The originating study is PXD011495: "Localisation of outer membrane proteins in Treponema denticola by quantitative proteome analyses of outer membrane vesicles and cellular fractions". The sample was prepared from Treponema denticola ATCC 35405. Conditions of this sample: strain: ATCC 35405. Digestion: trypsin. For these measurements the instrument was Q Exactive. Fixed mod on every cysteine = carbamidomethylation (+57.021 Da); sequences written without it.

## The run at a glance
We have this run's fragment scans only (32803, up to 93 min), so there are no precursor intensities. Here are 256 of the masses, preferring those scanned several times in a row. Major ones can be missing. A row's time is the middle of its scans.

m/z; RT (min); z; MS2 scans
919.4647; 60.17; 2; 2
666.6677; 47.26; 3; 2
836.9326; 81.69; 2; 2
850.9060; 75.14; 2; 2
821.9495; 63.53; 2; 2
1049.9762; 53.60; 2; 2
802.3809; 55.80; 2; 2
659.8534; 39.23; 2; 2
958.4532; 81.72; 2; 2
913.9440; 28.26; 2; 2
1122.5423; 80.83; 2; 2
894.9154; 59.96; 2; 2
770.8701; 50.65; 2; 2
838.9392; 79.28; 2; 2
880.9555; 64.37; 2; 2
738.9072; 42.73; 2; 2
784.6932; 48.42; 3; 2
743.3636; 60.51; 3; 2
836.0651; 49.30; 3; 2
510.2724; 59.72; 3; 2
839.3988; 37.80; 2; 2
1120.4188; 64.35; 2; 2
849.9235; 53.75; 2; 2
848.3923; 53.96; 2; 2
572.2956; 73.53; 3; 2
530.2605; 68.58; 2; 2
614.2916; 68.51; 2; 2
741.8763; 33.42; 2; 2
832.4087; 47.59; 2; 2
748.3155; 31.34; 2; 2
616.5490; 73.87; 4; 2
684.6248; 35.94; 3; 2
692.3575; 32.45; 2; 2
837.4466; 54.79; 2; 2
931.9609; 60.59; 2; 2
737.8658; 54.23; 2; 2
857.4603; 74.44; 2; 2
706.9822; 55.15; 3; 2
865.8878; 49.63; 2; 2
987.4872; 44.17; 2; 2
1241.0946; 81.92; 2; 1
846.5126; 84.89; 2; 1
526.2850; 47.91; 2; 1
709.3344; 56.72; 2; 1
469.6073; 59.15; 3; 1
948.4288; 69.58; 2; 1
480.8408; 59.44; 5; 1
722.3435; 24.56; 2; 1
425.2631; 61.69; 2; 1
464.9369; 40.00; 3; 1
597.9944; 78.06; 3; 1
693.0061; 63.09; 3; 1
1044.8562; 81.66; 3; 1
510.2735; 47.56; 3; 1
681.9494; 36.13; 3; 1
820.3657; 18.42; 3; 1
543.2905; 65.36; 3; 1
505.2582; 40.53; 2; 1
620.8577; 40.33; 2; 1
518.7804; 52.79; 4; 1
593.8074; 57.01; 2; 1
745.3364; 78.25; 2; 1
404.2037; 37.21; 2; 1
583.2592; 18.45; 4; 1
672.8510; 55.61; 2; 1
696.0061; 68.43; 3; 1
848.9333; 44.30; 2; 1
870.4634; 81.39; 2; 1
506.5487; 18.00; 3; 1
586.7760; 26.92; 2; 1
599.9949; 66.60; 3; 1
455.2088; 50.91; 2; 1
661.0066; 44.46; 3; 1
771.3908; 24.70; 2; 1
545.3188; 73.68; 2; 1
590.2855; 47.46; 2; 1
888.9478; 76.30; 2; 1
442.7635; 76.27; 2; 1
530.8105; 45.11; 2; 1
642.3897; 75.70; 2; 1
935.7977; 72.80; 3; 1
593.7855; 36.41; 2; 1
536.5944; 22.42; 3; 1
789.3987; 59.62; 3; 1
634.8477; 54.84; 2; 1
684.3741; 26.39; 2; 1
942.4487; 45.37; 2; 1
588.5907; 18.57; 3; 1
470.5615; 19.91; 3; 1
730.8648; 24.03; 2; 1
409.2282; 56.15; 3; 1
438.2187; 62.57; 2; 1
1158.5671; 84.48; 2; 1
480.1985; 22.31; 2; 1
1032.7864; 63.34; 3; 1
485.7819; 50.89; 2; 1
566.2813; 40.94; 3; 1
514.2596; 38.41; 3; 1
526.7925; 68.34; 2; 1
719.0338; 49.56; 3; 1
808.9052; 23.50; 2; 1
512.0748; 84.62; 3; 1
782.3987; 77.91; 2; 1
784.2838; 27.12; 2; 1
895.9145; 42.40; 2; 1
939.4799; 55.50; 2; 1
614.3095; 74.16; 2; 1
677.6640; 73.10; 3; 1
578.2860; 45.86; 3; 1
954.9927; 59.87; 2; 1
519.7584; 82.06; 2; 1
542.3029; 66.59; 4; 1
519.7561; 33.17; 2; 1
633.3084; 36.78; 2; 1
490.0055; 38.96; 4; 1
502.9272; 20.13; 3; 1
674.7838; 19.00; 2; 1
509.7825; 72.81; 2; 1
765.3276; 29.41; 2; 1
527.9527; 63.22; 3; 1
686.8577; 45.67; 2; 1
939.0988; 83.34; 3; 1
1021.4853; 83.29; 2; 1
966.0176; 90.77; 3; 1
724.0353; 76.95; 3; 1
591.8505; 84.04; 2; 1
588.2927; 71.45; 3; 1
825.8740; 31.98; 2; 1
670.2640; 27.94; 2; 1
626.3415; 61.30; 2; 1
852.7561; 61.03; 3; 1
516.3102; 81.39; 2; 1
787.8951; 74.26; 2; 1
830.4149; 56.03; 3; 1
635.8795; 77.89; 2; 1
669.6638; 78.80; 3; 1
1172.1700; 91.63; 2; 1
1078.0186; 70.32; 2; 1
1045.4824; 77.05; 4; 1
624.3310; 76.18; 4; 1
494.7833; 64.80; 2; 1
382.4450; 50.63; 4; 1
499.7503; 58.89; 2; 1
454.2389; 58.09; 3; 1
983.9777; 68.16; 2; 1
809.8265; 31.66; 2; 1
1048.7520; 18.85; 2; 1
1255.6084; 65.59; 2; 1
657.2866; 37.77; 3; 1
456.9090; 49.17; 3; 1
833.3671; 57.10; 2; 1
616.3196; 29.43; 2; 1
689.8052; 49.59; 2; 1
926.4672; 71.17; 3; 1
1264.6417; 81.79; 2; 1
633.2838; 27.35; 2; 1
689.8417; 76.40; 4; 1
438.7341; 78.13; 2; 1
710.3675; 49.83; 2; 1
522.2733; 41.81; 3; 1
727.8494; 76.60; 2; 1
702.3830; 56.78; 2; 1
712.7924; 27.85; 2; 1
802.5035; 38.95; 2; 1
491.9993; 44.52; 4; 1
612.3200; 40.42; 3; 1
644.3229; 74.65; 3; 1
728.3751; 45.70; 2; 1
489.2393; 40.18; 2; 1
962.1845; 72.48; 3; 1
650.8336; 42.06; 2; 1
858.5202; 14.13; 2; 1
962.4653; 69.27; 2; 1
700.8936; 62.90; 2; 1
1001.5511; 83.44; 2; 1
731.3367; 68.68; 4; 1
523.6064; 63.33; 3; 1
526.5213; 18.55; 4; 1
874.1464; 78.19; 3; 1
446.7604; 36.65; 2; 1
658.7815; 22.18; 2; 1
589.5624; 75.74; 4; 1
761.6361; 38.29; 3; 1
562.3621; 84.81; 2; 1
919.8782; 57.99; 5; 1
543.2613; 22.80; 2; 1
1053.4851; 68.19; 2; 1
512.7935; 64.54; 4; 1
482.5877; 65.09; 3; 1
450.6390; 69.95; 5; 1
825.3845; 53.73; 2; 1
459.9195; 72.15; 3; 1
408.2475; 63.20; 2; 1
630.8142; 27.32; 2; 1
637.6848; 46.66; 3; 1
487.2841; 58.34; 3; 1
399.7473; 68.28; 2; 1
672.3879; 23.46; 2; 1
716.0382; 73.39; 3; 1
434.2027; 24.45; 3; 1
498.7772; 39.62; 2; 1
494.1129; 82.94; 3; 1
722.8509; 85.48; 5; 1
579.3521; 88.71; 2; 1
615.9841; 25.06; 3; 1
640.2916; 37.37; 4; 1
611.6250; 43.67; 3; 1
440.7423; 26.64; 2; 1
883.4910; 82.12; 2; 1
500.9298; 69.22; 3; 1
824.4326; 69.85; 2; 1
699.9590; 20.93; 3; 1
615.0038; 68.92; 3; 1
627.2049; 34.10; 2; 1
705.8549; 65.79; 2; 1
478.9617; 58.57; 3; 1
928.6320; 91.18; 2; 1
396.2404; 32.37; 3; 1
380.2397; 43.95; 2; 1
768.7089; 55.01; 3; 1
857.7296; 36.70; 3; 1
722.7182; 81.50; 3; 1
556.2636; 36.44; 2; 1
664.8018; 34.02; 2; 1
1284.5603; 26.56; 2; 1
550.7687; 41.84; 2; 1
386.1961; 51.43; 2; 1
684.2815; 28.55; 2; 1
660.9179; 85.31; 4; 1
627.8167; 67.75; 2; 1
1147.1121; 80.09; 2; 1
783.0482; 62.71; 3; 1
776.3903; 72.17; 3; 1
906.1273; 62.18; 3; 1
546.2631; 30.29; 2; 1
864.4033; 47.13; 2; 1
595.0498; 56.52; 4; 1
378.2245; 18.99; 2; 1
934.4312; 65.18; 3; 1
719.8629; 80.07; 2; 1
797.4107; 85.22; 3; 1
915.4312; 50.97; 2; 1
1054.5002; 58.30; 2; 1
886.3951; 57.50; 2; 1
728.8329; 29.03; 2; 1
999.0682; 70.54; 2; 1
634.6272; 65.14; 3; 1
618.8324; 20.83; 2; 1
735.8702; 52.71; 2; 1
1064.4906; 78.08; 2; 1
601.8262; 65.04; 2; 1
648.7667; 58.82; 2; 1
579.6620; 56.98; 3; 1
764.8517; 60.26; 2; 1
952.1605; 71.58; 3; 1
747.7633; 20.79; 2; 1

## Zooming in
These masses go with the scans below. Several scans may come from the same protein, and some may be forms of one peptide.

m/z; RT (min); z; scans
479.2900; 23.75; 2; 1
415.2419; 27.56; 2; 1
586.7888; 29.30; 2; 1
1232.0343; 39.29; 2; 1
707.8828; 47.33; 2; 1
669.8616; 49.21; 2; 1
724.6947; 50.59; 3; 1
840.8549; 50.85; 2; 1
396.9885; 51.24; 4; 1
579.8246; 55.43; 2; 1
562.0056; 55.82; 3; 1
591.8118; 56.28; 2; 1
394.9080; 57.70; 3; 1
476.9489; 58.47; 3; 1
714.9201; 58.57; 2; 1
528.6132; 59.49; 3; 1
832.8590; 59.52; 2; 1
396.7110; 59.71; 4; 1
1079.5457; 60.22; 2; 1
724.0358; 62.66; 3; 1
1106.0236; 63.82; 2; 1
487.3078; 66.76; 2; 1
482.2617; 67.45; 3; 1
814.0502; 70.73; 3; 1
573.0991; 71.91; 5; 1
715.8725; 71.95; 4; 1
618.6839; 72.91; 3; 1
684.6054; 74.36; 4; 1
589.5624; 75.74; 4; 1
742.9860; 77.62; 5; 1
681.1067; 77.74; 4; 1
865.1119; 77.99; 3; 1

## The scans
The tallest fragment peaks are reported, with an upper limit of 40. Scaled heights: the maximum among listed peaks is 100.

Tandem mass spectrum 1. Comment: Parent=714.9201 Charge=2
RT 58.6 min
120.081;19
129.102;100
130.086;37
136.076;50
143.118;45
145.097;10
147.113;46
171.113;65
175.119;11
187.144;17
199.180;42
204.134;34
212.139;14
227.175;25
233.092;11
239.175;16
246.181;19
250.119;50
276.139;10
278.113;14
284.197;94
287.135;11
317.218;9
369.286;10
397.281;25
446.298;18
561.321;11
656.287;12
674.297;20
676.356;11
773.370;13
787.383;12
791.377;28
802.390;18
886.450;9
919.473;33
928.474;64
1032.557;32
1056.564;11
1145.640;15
Matched peaks:
- 147.113: y1
- 246.181: y2
- 446.298: y4
- 561.321: y5
- 676.356: y6
- 791.377: y7
- 919.473: y8
- 1032.557: y9
- 1145.640: y10
- 171.113: b2
- 284.197: b3
- 397.281: b4
- 129.102: y1-H2O
- 130.086: y1-NH3
- 773.370: y7-H2O
- 143.118: a2
- 369.286: a4
- 199.180: int(II-CO)
- 227.175: int(II)
First choice: AVIILKDDDSLVK
Reliability: very high

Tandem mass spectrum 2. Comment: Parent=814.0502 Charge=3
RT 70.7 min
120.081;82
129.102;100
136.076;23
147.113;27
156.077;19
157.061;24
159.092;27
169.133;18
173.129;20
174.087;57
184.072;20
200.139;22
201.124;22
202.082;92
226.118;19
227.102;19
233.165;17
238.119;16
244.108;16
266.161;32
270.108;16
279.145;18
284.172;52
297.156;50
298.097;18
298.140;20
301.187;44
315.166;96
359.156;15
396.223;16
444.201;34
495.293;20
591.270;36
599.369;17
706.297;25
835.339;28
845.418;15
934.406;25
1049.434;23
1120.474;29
Matched peaks:
- 147.113: y1
- 284.172: y2
- 444.201: y3
- 591.270: y4
- 706.297: y5
- 835.339: y6
- 934.406: y7
- 1049.434: y8
- 1120.474: y9
- 202.082: b2
- 315.166: b3
- 129.102: y1-H2O
- 266.161: y2-H2O
- 184.072: b2-H2O
- 297.156: b3-H2O
- 298.140: b3-NH3
- 174.087: a2
- 173.129: int(SL-CO)
- 200.139: int(AK)
- 201.124: int(SL)
- 298.097: int(CH)
- 359.156: int(GTEA)
- 120.081: immonium F
First choice: NSLFGTEAKQELADVEDFCHK picked at isotope +2
Reliability: very high

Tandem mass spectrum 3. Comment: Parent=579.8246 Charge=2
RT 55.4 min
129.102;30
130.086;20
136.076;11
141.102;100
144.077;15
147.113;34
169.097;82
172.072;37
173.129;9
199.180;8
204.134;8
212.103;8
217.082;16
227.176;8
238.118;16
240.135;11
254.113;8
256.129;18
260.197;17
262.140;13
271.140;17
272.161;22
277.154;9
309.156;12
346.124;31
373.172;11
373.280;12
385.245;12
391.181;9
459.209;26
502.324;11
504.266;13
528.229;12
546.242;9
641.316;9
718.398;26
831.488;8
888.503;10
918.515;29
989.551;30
Matched peaks:
- 147.113: y1
- 262.140: y2
- 391.181: y3
- 504.266: y4
- 888.503: y8
- 172.072: b2
- 271.140: b3
- 129.102: y1-H2O
- 130.086: y1-NH3
- 373.172: y3-H2O
- 254.113: b3-NH3
- 144.077: a2
- 272.161: int(SAI)
- 385.245: int(SAII)
First choice: NGVSAIIIEDK
Reliability: high
Apparently also in the isolation window: APASISEELIK, 2+, precursor 579.32. Ions: b2 169.097, b3 240.135, y2 260.197, y3 373.280, y4 502.324, y6 718.398, y7 831.488, y8 918.515, y9 989.551

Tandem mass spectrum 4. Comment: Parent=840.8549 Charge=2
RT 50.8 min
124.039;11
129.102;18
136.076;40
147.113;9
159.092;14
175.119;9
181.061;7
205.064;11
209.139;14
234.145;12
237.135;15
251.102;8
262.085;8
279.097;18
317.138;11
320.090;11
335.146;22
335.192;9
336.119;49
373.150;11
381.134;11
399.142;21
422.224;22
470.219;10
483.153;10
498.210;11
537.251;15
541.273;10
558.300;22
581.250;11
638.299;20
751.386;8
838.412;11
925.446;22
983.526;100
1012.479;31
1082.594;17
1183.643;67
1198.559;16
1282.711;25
Matched peaks:
- 147.113: y1
- 234.145: y2
- 335.192: y3
- 422.224: y4
- 537.251: y5
- 638.299: y6
- 751.386: y7
- 838.412: y8
- 925.446: y9
- 1012.479: y10
- 1198.559: y11
- 279.097: b2
- 336.119: b3
- 483.153: b4
- 129.102: y1-H2O
- 251.102: a2
- 205.064: int(GM(ox))
- 320.090: int(DGM(ox))
- 136.076: immonium Y
- 159.092: immonium W
First choice: YDGM(ox)WSSSLTDSTSK
Reliability: very high

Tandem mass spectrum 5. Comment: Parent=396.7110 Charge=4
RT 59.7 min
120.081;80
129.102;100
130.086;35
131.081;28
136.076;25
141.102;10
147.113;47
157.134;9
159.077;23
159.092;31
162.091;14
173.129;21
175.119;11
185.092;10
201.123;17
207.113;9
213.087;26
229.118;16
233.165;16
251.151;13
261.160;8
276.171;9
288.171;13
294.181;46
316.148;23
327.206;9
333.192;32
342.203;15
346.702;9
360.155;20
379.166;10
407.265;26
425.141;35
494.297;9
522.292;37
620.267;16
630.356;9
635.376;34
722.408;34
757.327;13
Matched peaks:
- 147.113: y1
- 333.192: y2
- 620.267: y5
- 757.327: y6
- 379.166: y6(2+)
- 129.102: y1-H2O
- 130.086: y1-NH3
- 360.155: int(PDF)
- 425.141: int(HGDD)
- 120.081: immonium F
- 159.092: immonium W
First choice: LKPDFIIHGDDWK
Reliability: high
Apparently also in the isolation window: ASLDLFK, 2+, precursor 397.23. Ions: b2 159.077, y2 294.181, y3 407.265, y4 522.292, y5 635.376, y6 722.408

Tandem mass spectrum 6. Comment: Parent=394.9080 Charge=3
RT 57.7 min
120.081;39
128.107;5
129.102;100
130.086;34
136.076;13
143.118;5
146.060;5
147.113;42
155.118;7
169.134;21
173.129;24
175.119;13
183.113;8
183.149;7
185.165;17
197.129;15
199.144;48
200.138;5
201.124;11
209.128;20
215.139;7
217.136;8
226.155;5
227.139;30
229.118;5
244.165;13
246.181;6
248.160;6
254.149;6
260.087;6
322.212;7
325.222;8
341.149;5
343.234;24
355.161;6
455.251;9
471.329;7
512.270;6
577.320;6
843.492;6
Matched peaks: no ion series assigned
First choice: no confident match

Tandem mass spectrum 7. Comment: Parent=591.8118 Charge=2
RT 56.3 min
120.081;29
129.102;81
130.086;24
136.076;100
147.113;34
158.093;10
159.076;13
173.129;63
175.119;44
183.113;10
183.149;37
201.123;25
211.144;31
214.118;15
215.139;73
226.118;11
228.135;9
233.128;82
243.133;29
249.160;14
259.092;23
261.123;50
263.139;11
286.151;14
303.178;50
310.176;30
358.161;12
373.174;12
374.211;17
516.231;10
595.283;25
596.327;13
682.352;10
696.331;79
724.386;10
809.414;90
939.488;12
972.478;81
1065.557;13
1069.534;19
Matched peaks:
- 175.119: y1
- 303.178: y2
- 595.283: y4
- 696.331: y5
- 809.414: y6
- 972.478: y7
- 1069.534: y8
- 211.144: b2
- 374.211: b3
- 158.093: y1-NH3
- 286.151: y2-NH3
- 183.149: a2
- 215.139: int(LT)
- 233.128: int(PY-CO)
- 261.123: int(PY)
- 136.076: immonium Y
First choice: LPYLTYEQR
Reliability: very high

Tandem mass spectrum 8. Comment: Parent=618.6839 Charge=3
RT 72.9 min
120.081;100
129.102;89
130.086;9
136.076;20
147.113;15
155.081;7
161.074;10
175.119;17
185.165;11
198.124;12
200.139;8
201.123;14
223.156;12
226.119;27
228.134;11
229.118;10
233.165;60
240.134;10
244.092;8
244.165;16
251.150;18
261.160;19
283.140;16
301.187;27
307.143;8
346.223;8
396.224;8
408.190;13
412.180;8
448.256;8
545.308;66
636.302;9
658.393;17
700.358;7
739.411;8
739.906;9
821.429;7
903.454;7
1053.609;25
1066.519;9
Matched peaks:
- 147.113: y1
- 244.165: y2
- 301.187: y3
- 448.256: y4
- 545.308: y5
- 658.393: y6
- 1053.609: y10
- 261.160: b2
- 129.102: y1-H2O
- 130.086: y1-NH3
- 739.411: y14-H2O(2+)
- 739.906: y14-NH3(2+)
- 233.165: a2
- 155.081: int(GP)
- 198.124: int(PQ-CO)
- 200.139: int(NI-CO)
- 226.119: int(PQ)
- 228.134: int(NI)
- 283.140: int(PQG)
- 396.224: int(PANI)
- 412.180: int(PQGE)
- 120.081: immonium F
First choice: LFPQGEKPANILPFGPK picked at isotope +1
Reliability: very high

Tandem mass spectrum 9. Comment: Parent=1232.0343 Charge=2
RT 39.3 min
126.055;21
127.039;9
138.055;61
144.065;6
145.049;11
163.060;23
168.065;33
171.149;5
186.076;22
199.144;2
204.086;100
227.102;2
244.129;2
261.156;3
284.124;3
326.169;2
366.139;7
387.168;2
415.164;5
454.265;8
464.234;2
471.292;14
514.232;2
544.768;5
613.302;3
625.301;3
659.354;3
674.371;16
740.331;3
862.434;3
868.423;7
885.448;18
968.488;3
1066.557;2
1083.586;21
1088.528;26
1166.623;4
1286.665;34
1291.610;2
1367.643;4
Matched peaks: no ion series assigned
First choice: unassigned

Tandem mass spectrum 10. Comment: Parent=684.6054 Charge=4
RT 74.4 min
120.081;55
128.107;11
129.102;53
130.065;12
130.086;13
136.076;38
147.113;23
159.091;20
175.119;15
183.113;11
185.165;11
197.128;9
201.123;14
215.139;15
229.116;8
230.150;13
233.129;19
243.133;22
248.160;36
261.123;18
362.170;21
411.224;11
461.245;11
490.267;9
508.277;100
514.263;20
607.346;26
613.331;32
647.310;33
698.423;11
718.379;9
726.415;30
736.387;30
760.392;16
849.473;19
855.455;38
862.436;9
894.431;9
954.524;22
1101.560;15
Matched peaks:
- 147.113: y1
- 248.160: y2
- 411.224: y3
- 508.277: y4
- 607.346: y5
- 736.387: y6
- 849.473: y7
- 514.263: b4
- 613.331: b5
- 726.415: b6
- 855.455: b7
- 954.524: b8
- 1101.560: b9
- 894.431: b15(2+)
- 129.102: y1-H2O
- 130.086: y1-NH3
- 230.150: y2-H2O
- 490.267: y4-H2O
- 718.379: y6-H2O
- 698.423: a6
- 197.128: int(VP)
- 201.123: int(EV-CO)
- 215.139: int(IE-CO)
- 229.116: int(EV)
- 233.129: int(PY-CO)
- 243.133: int(IE)
- 261.123: int(PY)
- 362.170: int(PYT)
- 136.076: immonium Y
- 159.091: immonium W
First choice: IRDEVIEVM(ox)KEWGGEVIEVPYTK
Reliability: very high

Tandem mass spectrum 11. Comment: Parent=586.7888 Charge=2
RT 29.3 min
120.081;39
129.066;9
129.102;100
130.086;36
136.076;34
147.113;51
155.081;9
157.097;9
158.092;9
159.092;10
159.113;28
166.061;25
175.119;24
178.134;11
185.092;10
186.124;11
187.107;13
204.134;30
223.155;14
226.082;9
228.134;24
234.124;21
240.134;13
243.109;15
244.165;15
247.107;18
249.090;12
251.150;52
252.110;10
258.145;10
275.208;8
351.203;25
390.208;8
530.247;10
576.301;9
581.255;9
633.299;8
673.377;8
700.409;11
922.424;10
Matched peaks:
- 147.113: y1
- 204.134: y2
- 351.203: y3
- 581.255: y5
- 922.424: y8
- 530.247: y9(2+)
- 251.150: b2
- 129.102: y1-H2O
- 130.086: y1-NH3
- 186.124: y2-H2O
- 187.107: y2-NH3
- 223.155: a2
- 120.081: immonium F
First choice: LHNQVDDFGK
Reliability: very high

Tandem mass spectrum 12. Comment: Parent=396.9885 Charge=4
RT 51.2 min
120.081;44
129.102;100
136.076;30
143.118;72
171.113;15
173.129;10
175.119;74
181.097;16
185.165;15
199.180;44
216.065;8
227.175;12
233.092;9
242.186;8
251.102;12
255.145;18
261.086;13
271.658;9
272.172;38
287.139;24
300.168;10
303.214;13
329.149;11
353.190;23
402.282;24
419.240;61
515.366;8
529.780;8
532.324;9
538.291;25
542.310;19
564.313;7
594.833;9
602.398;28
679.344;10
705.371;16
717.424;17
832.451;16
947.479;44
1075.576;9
Relative to scan 1, the neutral mass is about 156.10 Da heavier. Recurring here: scan 1's b2. Shifted by that mass: that scan's y1 to 303.214 (y2 here), y2 to 402.282 (y3 here), y4 to 602.398 (y5 here), y5 to 717.424 (y6 here), y6 to 832.451 (y7 here).
Matched peaks:
- 175.119: y1
- 303.214: y2
- 402.282: y3
- 515.366: y4
- 602.398: y5
- 717.424: y6
- 832.451: y7
- 947.479: y8
- 1075.576: y9
- 538.291: y9(2+)
- 594.833: y10(2+)
- 171.113: b2
- 529.780: y9-NH3(2+)
- 143.118: a2
First choice: AVIILKDDDSLVKR
Reliability: very high

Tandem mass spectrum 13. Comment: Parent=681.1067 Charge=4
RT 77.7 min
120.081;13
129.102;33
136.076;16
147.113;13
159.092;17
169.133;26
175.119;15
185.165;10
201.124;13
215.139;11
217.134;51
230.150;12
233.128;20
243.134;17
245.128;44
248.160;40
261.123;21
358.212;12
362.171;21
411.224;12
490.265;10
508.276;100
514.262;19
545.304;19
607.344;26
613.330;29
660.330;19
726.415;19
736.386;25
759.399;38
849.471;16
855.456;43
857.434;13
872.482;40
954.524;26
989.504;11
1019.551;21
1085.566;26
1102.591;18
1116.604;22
Matched peaks:
- 147.113: y1
- 248.160: y2
- 411.224: y3
- 508.276: y4
- 607.344: y5
- 736.386: y6
- 849.471: y7
- 514.262: b4
- 613.330: b5
- 726.415: b6
- 855.456: b7
- 954.524: b8
- 1085.566: b9
- 129.102: y1-H2O
- 230.150: y2-H2O
- 490.265: y4-H2O
- 215.139: int(IE-CO)
- 233.128: int(PY-CO)
- 243.134: int(IE)
- 261.123: int(PY)
- 362.171: int(PYT)
- 136.076: immonium Y
- 159.092: immonium W
First choice: IRDEVIEVMKEWGGEVIEVPYTK picked at isotope +2
Reliability: very high

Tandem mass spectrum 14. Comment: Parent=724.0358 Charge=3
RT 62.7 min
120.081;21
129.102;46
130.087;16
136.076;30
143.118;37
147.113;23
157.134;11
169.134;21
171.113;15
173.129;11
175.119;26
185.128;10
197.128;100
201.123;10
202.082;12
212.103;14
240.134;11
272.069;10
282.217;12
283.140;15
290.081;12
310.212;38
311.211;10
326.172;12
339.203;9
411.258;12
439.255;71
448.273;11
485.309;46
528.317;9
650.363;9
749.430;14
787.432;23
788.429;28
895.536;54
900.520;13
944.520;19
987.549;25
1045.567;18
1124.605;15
Matched peaks:
- 175.119: y1
- 528.317: y4
- 787.432: y7
- 900.520: y8
- 987.549: y9
- 1124.605: y10
- 171.113: b2
- 143.118: a2
First choice: GINSSALASNMHSIGTTPE(me)IR
Reliability: low

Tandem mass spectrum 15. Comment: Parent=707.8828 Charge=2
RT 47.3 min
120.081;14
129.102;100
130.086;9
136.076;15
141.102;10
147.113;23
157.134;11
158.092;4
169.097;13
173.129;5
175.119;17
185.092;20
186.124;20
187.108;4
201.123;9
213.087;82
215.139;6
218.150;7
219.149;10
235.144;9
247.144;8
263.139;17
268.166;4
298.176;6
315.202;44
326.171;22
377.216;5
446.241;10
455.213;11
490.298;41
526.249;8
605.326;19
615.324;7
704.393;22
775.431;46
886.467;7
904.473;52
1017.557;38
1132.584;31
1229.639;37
Matched peaks:
- 175.119: y1
- 377.216: y3
- 490.298: y4
- 605.326: y5
- 704.393: y6
- 775.431: y7
- 904.473: y8
- 1017.557: y9
- 1132.584: y10
- 1229.639: y11
- 615.324: y11(2+)
- 186.124: b2
- 158.092: y1-NH3
- 886.467: y8-H2O
- 169.097: b2-NH3
- 185.092: int(PD-CO)
- 213.087: int(PD)
- 215.139: int(LT)
- 326.171: int(PDI)
- 455.213: int(PDIE)
- 526.249: int(PDIEA)
First choice: GKPDIEAVDLTTR
Reliability: very high

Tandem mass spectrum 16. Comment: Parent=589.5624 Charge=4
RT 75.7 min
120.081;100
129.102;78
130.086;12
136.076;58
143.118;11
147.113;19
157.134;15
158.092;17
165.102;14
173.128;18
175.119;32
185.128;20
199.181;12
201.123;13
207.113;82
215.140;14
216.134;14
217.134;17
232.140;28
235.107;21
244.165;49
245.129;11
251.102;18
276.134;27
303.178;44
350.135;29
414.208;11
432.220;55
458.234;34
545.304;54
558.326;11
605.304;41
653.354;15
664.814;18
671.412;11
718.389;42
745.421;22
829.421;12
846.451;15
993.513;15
Matched peaks:
- 175.119: y1
- 232.140: y2
- 303.178: y3
- 432.220: y4
- 545.304: y5
- 745.421: y7
- 235.107: b2
- 350.135: b3
- 158.092: y1-NH3
- 414.208: y4-H2O
- 207.113: a2
- 173.128: int(IS-CO)
- 201.123: int(IS)
- 216.134: int(SK)
- 251.102: int(YS)
- 120.081: immonium F
- 136.076: immonium Y
First choice: SFDYSKPVSKEDLISILEAGR picked at isotope +1
Reliability: high

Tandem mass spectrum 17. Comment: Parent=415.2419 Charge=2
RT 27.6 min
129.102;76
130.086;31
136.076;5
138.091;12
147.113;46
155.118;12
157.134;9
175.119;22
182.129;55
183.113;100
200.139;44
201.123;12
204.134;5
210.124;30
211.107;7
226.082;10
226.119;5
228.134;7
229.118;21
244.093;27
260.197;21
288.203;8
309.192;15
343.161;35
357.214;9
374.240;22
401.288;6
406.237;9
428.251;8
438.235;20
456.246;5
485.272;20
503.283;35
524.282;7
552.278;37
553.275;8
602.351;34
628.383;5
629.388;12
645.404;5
Matched peaks:
- 147.113: y1
- 260.197: y2
- 374.240: y3
- 503.283: y4
- 602.351: y5
- 228.134: b2
- 456.246: b4
- 129.102: y1-H2O
- 130.086: y1-NH3
- 357.214: y3-NH3
- 485.272: y4-H2O
- 210.124: b2-H2O
- 211.107: b2-NH3
- 309.192: b3-H2O
- 438.235: b4-H2O
- 552.278: b5-H2O
- 200.139: a2
- 428.251: a4
- 406.237: prec-H2O(2+)
- 201.123: int(VE-CO)
- 226.082: int(EN-H2O)
- 229.118: int(VE)
- 244.093: int(EN)
- 343.161: int(VEN)
First choice: QVVENIK
Reliability: very high

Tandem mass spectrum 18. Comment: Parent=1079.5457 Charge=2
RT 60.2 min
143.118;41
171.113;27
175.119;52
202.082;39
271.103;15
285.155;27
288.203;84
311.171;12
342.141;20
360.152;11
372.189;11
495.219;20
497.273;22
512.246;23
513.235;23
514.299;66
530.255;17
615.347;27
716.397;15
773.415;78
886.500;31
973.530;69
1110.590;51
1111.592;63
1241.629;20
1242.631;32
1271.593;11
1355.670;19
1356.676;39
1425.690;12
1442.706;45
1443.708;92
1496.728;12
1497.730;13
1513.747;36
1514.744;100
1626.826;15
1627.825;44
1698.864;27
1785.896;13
Matched peaks:
- 175.119: y1
- 288.203: y2
- 514.299: y4
- 615.347: y5
- 716.397: y6
- 773.415: y7
- 886.500: y8
- 973.530: y9
- 1110.590: y10
- 1241.629: y11
- 1355.670: y12
- 1442.706: y13
- 1513.747: y14
- 1626.826: y15
- 171.113: b2
- 285.155: b3
- 372.189: b4
- 530.255: b6
- 497.273: y4-NH3
- 1425.690: y13-NH3
- 1496.728: y14-NH3
- 512.246: b6-H2O
- 513.235: b6-NH3
- 143.118: a2
- 202.082: int(NS)
- 360.152: int(NSSA)
- 1111.592: y10 13C
- 1242.631: y11 13C
- 1356.676: y12 13C
- 1443.708: y13 13C
- 1497.730: y14-NH3 13C
- 1514.744: y14 13C
- 1627.825: y15 13C
First choice: GINSSALASNMHSIGTTPEIR picked at isotope +2
Reliability: very high

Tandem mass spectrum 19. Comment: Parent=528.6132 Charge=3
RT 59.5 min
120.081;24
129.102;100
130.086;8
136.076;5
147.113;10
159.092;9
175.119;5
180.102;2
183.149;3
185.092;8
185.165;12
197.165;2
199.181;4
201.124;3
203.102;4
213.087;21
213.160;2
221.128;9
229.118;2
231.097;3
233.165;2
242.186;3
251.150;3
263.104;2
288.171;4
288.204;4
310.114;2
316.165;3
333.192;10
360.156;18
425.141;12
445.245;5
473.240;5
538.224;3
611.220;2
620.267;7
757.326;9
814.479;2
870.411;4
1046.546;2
Same neutral mass as scan 5, in a different charge state and at about the same time. Recurring here: that scan's y1, y2, y5 and y6.
Matched peaks:
- 147.113: y1
- 333.192: y2
- 620.267: y5
- 757.326: y6
- 870.411: y7
- 242.186: b2
- 129.102: y1-H2O
- 130.086: y1-NH3
- 316.165: y2-NH3
- 310.114: int(HGD)
- 360.156: int(PDF)
- 425.141: int(HGDD)
- 473.240: int(PDFI)
- 120.081: immonium F
- 159.092: immonium W
First choice: LKPDFIIHGDDWK
Reliability: very high

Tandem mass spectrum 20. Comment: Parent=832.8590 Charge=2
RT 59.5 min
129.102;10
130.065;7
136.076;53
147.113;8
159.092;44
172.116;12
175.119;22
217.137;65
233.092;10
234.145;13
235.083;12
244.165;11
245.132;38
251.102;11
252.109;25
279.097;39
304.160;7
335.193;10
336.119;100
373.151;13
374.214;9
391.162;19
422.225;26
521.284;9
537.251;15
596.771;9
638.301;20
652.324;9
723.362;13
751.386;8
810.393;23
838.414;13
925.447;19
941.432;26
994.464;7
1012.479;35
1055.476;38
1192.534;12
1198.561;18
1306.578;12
Against scan 4, the neutral mass is about 15.99 Da lighter. The peaks in common include that scan's y4, y5, y6, y7, y8, y9, y10 and y11.
Matched peaks:
- 147.113: y1
- 234.145: y2
- 335.193: y3
- 422.225: y4
- 537.251: y5
- 638.301: y6
- 751.386: y7
- 838.414: y8
- 925.447: y9
- 1012.479: y10
- 1198.561: y11
- 279.097: b2
- 336.119: b3
- 129.102: y1-H2O
- 994.464: y10-H2O
- 251.102: a2
- 136.076: immonium Y
- 159.092: immonium W
First choice: YDGMWSSSLTDSTSK
Reliability: very high
Apparently also in the isolation window: MIINHNMSAMFAQR, 2+, precursor 832.40. Ions: y1 175.119, b2 245.132, y3 374.214, y4 521.284, y5 652.324, b6 723.362, y7 810.393, b8 941.432, y9 1055.476, y10 1192.534, y11 1306.578

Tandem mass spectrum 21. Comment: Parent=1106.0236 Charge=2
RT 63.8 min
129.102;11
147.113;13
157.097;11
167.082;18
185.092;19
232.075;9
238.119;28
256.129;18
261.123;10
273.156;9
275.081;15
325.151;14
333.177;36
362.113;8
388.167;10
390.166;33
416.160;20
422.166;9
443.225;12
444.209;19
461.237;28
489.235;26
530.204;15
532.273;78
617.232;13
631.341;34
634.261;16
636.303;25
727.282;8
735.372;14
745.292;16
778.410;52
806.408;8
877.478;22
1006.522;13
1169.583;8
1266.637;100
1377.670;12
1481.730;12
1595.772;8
Matched peaks:
- 147.113: y1
- 333.177: y3
- 461.237: y4
- 532.273: y5
- 631.341: y6
- 778.410: y7
- 877.478: y8
- 1006.522: y9
- 1169.583: y10
- 1266.637: y11
- 1481.730: y13
- 1595.772: y14
- 129.102: y1-H2O
- 443.225: y4-H2O
- 444.209: y4-NH3
- 1377.670: y12-NH3
- 157.097: int(SP-CO)
- 167.082: int(SP-H2O)
- 185.092: int(SP)
- 232.075: int(AC)
- 238.119: int(PSA-H2O)
- 256.129: int(PSA)
- 261.123: int(PY)
- 275.081: int(CN)
- 362.113: int(CNS)
- 390.166: int(PYE)
- 416.160: int(PSAC)
- 489.235: int(PYEV)
- 530.204: int(PSACN)
- 617.232: int(PSACNS)
- 636.303: int(PYEVF)
- 735.372: int(PYEVFV)
First choice: LSPSACNSQPYEVFVAQGEK
Reliability: very high

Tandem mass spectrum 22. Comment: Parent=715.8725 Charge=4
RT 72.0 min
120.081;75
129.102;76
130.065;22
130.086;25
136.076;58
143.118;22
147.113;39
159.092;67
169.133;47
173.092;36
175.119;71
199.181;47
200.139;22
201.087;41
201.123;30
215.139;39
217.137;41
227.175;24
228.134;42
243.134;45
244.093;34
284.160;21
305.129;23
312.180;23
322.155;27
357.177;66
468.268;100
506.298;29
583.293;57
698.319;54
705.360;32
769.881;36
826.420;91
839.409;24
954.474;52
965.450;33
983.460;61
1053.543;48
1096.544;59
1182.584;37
Matched peaks:
- 175.119: y1
- 312.180: y2
- 468.268: y4
- 583.293: y5
- 698.319: y6
- 826.420: y7
- 954.474: y8
- 1053.543: y9
- 1182.584: y10
- 705.360: y12(2+)
- 769.881: y13(2+)
- 839.409: b8
- 983.460: b10
- 1096.544: b11
- 965.450: b10-H2O
- 217.137: a2
- 173.092: int(EA-CO)
- 199.181: int(LI-CO)
- 200.139: int(NL-CO)
- 201.087: int(EA)
- 201.123: int(LS)
- 215.139: int(IE-CO)
- 227.175: int(LI)
- 228.134: int(NL)
- 243.134: int(IE)
- 244.093: int(EN)
- 357.177: int(IEN)
First choice: IMEAHSGLSGLIIENLEVQKDDGVHR
Reliability: very high

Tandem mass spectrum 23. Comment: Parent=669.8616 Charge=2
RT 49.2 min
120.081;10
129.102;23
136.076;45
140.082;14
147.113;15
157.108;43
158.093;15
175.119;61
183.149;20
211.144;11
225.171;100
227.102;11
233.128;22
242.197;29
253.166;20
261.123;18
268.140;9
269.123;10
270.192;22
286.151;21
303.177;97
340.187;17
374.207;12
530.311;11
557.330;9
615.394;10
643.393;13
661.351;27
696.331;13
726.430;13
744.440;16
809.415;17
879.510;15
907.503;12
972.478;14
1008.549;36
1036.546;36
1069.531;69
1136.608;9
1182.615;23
Compared with scan 7, the neutral mass is about 156.10 Da heavier. Recurring here: that scan's y1, y2, y5, y6, y7 and y8. Moved by the same mass: scan 7's b3 to 530.311 (b4 here).
Matched peaks:
- 175.119: y1
- 303.177: y2
- 696.331: y5
- 809.415: y6
- 972.478: y7
- 1069.531: y8
- 1182.615: y9
- 270.192: b2
- 530.311: b4
- 643.393: b5
- 744.440: b6
- 907.503: b7
- 1036.546: b8
- 157.108: y1-H2O
- 158.093: y1-NH3
- 286.151: y2-NH3
- 253.166: b2-NH3
- 726.430: b6-H2O
- 242.197: a2
- 615.394: a5
- 879.510: a7
- 1008.549: a8
- 661.351: prec-NH3(2+)
- 183.149: int(LP-CO)
- 211.144: int(LP)
- 233.128: int(PY-CO)
- 261.123: int(PY)
- 374.207: int(LPY)
- 136.076: immonium Y
First choice: RLPYLTYEQR
Reliability: very high

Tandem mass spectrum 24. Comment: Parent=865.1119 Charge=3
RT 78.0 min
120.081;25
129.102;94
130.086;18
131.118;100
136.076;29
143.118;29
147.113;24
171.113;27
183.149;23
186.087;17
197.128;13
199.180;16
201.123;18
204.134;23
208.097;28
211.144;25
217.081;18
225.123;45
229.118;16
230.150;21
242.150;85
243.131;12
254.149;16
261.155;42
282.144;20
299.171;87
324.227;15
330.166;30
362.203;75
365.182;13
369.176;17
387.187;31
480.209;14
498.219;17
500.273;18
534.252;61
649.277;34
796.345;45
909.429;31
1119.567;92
Matched peaks:
- 147.113: y1
- 204.134: y2
- 261.155: y3
- 362.203: y4
- 534.252: y6
- 649.277: y7
- 796.345: y8
- 909.429: y9
- 1119.567: y11
- 242.150: b2
- 299.171: b3
- 129.102: y1-H2O
- 130.086: y1-NH3
- 225.123: b2-NH3
- 282.144: b3-NH3
- 143.118: int(GL-CO)
- 171.113: int(GL)
- 183.149: int(PI-CO)
- 186.087: int(QG)
- 201.123: int(DI-CO)
- 211.144: int(PI)
- 217.081: int(TD)
- 229.118: int(DI)
- 230.150: int(TK)
- 324.227: int(PII)
- 330.166: int(LTD)
- 387.187: int(GLTD)
- 120.081: immonium F
First choice: LQGLTDILECTTKPIIFDGDTGGK picked at isotope +1
Reliability: high

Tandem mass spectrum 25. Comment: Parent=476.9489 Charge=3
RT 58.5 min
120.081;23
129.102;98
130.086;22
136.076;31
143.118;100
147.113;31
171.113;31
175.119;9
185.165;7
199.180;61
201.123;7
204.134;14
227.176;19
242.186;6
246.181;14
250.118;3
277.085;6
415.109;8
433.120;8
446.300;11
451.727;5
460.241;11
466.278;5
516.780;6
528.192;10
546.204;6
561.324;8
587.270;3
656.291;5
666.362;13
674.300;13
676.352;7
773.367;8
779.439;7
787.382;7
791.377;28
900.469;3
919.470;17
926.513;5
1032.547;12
Same neutral mass as scan 1, at another charge and at about the same time. Recurring here: that scan's y1, y2, y4, y5, y6, y7, y8 and y9.
Matched peaks:
- 147.113: y1
- 246.181: y2
- 446.300: y4
- 561.324: y5
- 676.352: y6
- 791.377: y7
- 919.470: y8
- 460.241: y8(2+)
- 1032.547: y9
- 516.780: y9(2+)
- 171.113: b2
- 129.102: y1-H2O
- 130.086: y1-NH3
- 773.367: y7-H2O
- 451.727: y8-NH3(2+)
- 143.118: a2
- 199.180: int(II-CO)
- 201.123: int(SL)
- 227.176: int(II)
- 242.186: int(LK)
- 433.120: int(DDDS)
First choice: AVIILKDDDSLVK
Reliability: very high

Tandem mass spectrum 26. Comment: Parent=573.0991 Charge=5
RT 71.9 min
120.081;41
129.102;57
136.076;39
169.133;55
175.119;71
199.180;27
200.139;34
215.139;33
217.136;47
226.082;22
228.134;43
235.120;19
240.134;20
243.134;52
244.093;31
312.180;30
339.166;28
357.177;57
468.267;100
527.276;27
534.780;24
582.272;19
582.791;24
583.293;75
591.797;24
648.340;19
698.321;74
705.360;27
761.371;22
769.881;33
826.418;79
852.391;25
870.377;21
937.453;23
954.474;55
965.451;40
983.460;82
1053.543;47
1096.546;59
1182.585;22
Matched peaks:
- 175.119: y1
- 312.180: y2
- 468.267: y4
- 583.293: y5
- 698.321: y6
- 826.418: y7
- 954.474: y8
- 1053.543: y9
- 527.276: y9(2+)
- 1182.585: y10
- 591.797: y10(2+)
- 648.340: y11(2+)
- 705.360: y12(2+)
- 769.881: y13(2+)
- 582.272: b5
- 983.460: b10
- 1096.546: b11
- 937.453: y8-NH3
- 582.791: y10-H2O(2+)
- 761.371: y13-NH3(2+)
- 965.451: b10-H2O
- 217.136: a2
- 200.139: int(NL-CO)
- 215.139: int(IE-CO)
- 226.082: int(EN-H2O)
- 228.134: int(NL)
- 243.134: int(IE)
- 244.093: int(EN)
- 339.166: int(IEN-H2O)
- 357.177: int(IEN)
First choice: IMEAHSGLSGLIIENLEVQKDDGVHR picked at isotope +1
Reliability: very high

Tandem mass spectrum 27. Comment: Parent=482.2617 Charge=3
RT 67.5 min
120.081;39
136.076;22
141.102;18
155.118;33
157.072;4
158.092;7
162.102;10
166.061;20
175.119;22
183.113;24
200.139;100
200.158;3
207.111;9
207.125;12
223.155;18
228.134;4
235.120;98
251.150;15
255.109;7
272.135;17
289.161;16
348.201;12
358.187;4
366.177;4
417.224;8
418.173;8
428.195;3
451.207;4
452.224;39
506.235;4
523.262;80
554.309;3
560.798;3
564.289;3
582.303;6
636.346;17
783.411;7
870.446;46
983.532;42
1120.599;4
Matched peaks:
- 175.119: y1
- 289.161: y2
- 452.224: y3
- 523.262: y4
- 636.346: y5
- 783.411: y6
- 870.446: y7
- 983.532: y8
- 1120.599: y9
- 560.798: y9(2+)
- 228.134: b2
- 158.092: y1-NH3
- 272.135: y2-NH3
- 506.235: y4-NH3
- 200.139: a2
- 207.125: int(PH-CO)
- 223.155: int(HL-CO)
- 235.120: int(PH)
- 251.150: int(HL)
- 348.201: int(IPH)
- 582.303: int(PHLSF)
- 120.081: immonium F
- 136.076: immonium Y
First choice: NIPHLSFLAYNR
Reliability: very high

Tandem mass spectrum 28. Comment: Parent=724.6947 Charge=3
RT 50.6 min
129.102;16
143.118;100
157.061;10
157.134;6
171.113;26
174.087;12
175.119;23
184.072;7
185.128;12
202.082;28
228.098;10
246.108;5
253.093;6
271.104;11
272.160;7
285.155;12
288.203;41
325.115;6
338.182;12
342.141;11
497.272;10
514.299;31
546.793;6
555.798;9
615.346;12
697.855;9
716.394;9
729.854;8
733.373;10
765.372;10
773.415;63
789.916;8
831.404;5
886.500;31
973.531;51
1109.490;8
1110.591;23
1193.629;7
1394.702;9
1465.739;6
Matched peaks:
- 175.119: y1
- 288.203: y2
- 514.299: y4
- 615.346: y5
- 716.394: y6
- 773.415: y7
- 886.500: y8
- 973.531: y9
- 1110.591: y10
- 555.798: y10(2+)
- 729.854: y13(2+)
- 765.372: y14(2+)
- 171.113: b2
- 285.155: b3
- 497.272: y4-NH3
- 546.793: y10-H2O(2+)
- 1193.629: y11-CH4SO
- 1394.702: y13-CH4SO
- 697.855: y13-CH4SO(2+)
- 1465.739: y14-CH4SO
- 733.373: y14-CH4SO(2+)
- 143.118: a2
- 157.134: int(AL-CO)
- 174.087: int(NS-CO)
- 184.072: int(NS-H2O)
- 185.128: int(AL)
- 202.082: int(NS)
- 228.098: int(SSA-H2O)
- 246.108: int(SSA)
- 272.160: int(SAL)
- 338.182: int(HSI)
First choice: GINSSALASNM(ox)HSIGTTPEIR
Reliability: very high

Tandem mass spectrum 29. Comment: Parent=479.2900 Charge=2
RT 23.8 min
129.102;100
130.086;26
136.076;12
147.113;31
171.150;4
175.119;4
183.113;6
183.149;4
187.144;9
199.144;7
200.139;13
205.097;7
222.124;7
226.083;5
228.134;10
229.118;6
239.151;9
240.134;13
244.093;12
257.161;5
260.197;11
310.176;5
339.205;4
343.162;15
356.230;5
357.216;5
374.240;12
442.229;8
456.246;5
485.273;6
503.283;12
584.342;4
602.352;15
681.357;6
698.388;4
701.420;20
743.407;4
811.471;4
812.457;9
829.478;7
Compared with scan 17, the neutral mass is about 128.10 Da heavier. Recurring here: that scan's y1, y2, y3, y4 and y5. Shifted by that mass: scan 17's b2 to 356.230 (b3 here), b4 to 584.342 (b5 here).
Matched peaks:
- 147.113: y1
- 260.197: y2
- 374.240: y3
- 503.283: y4
- 602.352: y5
- 701.420: y6
- 829.478: y7
- 257.161: b2
- 356.230: b3
- 584.342: b5
- 698.388: b6
- 811.471: b7
- 129.102: y1-H2O
- 130.086: y1-NH3
- 357.216: y3-NH3
- 485.273: y4-H2O
- 812.457: y7-NH3
- 239.151: b2-H2O
- 240.134: b2-NH3
- 339.205: b3-NH3
- 681.357: b6-NH3
- 171.150: int(VV-CO)
- 199.144: int(VV)
- 200.139: int(QV-CO)
- 226.083: int(EN-H2O)
- 228.134: int(QV)
- 229.118: int(VE)
- 244.093: int(EN)
- 343.162: int(VEN)
- 442.229: int(VVEN)
- 456.246: int(QVVE)
First choice: KQVVENIK
Reliability: very high

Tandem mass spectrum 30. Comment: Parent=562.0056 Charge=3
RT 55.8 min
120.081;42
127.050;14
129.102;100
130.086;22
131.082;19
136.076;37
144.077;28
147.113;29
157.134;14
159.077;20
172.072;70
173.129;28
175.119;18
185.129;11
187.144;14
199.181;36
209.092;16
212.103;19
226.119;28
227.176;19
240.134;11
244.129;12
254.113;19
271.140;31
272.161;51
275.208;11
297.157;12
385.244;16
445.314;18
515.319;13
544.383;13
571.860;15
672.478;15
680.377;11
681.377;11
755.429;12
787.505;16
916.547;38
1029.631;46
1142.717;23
Relative to scan 3, this peptide measures about 525.36 Da heavier. Shared peaks include that scan's b2, b3 and y1. Shifted by that mass: scan 3's y2 to 787.505 (y7 here), y3 to 916.547 (y8 here), y4 to 1029.631 (y9 here).
Matched peaks:
- 147.113: y1
- 275.208: y2
- 445.314: y4
- 544.383: y5
- 672.478: y6
- 787.505: y7
- 916.547: y8
- 1029.631: y9
- 515.319: y9(2+)
- 1142.717: y10
- 571.860: y10(2+)
- 172.072: b2
- 271.140: b3
- 129.102: y1-H2O
- 130.086: y1-NH3
- 254.113: b3-NH3
- 144.077: a2
- 131.082: int(SA-CO)
- 157.134: int(AI-CO)
- 159.077: int(SA)
- 185.129: int(AI)
- 199.181: int(II-CO)
- 227.176: int(II)
- 244.129: int(DK)
- 272.161: int(SAI)
- 385.244: int(SAII)
First choice: NGVSAIIIEDKVGLKK
Reliability: very high

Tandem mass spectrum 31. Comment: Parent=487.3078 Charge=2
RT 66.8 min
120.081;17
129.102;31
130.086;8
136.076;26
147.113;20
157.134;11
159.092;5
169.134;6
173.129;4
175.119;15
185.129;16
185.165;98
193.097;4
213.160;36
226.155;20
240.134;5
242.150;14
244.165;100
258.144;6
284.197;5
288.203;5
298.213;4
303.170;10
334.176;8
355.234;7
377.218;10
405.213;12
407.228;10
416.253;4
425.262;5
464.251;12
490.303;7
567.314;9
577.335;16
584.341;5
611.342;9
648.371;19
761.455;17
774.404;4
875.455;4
Matched peaks:
- 147.113: y1
- 244.165: y2
- 407.228: y3
- 464.251: y4
- 577.335: y5
- 648.371: y6
- 761.455: y7
- 213.160: b2
- 129.102: y1-H2O
- 130.086: y1-NH3
- 226.155: y2-H2O
- 185.165: a2
- 157.134: int(IA-CO)
- 185.129: int(IA)
- 242.150: int(ALG)
- 284.197: int(VIA)
- 298.213: int(IAL)
- 334.176: int(LGY)
- 355.234: int(IALG)
- 405.213: int(ALGY)
- 136.076: immonium Y
First choice: LVIALGYPK
Reliability: very high

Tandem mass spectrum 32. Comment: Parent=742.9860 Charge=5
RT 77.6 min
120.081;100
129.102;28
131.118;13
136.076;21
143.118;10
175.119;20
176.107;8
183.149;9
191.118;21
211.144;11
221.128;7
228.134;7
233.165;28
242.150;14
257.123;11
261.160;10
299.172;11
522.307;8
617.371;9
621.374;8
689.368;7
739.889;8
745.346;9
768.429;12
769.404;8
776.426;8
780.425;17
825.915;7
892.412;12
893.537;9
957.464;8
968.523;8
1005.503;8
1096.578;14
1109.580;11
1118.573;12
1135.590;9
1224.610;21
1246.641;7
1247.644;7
Matched peaks:
- 175.119: y1
- 522.307: y4
- 621.374: y5
- 1135.590: y9
- 689.368: y12(2+)
- 739.889: y13(2+)
- 825.915: y15(2+)
- 1118.573: y20(2+)
- 242.150: b2
- 299.172: b3
- 183.149: int(PI-CO)
- 211.144: int(PI)
- 233.165: int(IF-CO)
- 261.160: int(IF)
- 120.081: immonium F
First choice: LQGLTDILECTTKPIIFDGDTGGKTEHFVFTVR picked at isotope +2
Reliability: high

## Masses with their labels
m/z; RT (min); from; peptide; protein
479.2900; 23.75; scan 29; KQVVENIK; phosphoenolpyruvate mutase (Q73MU4)
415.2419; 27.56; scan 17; QVVENIK; phosphoenolpyruvate mutase (Q73MU4)
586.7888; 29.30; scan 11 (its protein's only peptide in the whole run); LHNQVDDFGK; pgsA (rests on one peptide)
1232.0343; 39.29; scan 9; unknown; -
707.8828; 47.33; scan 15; GKPDIEAVDLTTR; phosphoenolpyruvate mutase (Q73MU4)
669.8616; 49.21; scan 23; RLPYLTYEQR; phosphoenolpyruvate mutase (Q73MU4)
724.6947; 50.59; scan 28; GINSSALASNM(ox)HSIGTTPEIR; phosphoenolpyruvate mutase (Q73MU4)
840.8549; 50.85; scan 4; YDGM(ox)WSSSLTDSTSK; phosphoenolpyruvate mutase (Q73MU4)
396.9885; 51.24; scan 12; AVIILKDDDSLVKR; rplD
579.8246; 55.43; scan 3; NGVSAIIIEDK; phosphoenolpyruvate mutase (Q73MU4)
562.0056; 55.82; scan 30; NGVSAIIIEDKVGLKK; phosphoenolpyruvate mutase (Q73MU4)
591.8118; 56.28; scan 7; LPYLTYEQR; phosphoenolpyruvate mutase (Q73MU4)
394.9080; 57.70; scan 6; unknown; -
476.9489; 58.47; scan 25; AVIILKDDDSLVK; rplD
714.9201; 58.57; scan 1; AVIILKDDDSLVK; rplD
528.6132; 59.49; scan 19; LKPDFIIHGDDWK; phosphoenolpyruvate mutase (Q73MU4)
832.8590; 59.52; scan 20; YDGMWSSSLTDSTSK; phosphoenolpyruvate mutase (Q73MU4)
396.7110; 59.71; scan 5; LKPDFIIHGDDWK; phosphoenolpyruvate mutase (Q73MU4)
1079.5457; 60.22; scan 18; GINSSALASNMHSIGTTPEIR picked at isotope +2; phosphoenolpyruvate mutase (Q73MU4)
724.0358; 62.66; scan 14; GINSSALASNMHSIGTTPE(me)IR (only a guess); phosphoenolpyruvate mutase (Q73MU4), if the peptide is right
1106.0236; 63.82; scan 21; LSPSACNSQPYEVFVAQGEK; Nitroreductase family protein (Q73MZ3)
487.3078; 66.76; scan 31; LVIALGYPK; Nitroreductase family protein (Q73MZ3)
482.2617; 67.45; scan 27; NIPHLSFLAYNR; rplD
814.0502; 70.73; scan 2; NSLFGTEAKQELADVEDFCHK picked at isotope +2; phosphoenolpyruvate mutase (Q73MU4)
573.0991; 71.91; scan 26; IMEAHSGLSGLIIENLEVQKDDGVHR picked at isotope +1; phosphoenolpyruvate mutase (Q73MU4)
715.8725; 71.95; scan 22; IMEAHSGLSGLIIENLEVQKDDGVHR; phosphoenolpyruvate mutase (Q73MU4)
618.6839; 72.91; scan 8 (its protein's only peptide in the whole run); LFPQGEKPANILPFGPK picked at isotope +1; GTP cyclohydrolase 1 type 2 homolog (Q73KL0) (rests on one peptide)
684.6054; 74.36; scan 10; IRDEVIEVM(ox)KEWGGEVIEVPYTK; phosphoenolpyruvate mutase (Q73MU4)
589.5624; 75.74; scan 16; SFDYSKPVSKEDLISILEAGR picked at isotope +1; Nitroreductase family protein (Q73MZ3)
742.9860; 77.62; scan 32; LQGLTDILECTTKPIIFDGDTGGKTEHFVFTVR picked at isotope +2; phosphoenolpyruvate mutase (Q73MU4)
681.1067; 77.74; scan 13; IRDEVIEVMKEWGGEVIEVPYTK picked at isotope +2; phosphoenolpyruvate mutase (Q73MU4)
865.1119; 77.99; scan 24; LQGLTDILECTTKPIIFDGDTGGK picked at isotope +1; phosphoenolpyruvate mutase (Q73MU4)

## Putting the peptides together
- Scans 1, 12, 25 and 27: 3 peptides of Large ribosomal subunit protein uL4 (rplD, P61070). These scans cover residues 151-164 and 168-179 of its 211 residues.
- Scans 2, 3, 4, 5, 7, 10, 13, 15, 17, 18, 19, 20, 22, 23, 24, 26, 28, 29, 30 and 32: 15 peptides of phosphoenolpyruvate mutase (TDE_1413, Q73MU4). These scans cover residues 46-63, 83-95, 102-145, 161-247 and 252-288 of its 433 residues. Scan 14 may belong here too.
- Scans 16, 21 and 31: 3 peptides of Nitroreductase family protein (TDE_1363, Q73MZ3). These scans cover residues 9-49 and 140-148 of its 169 residues.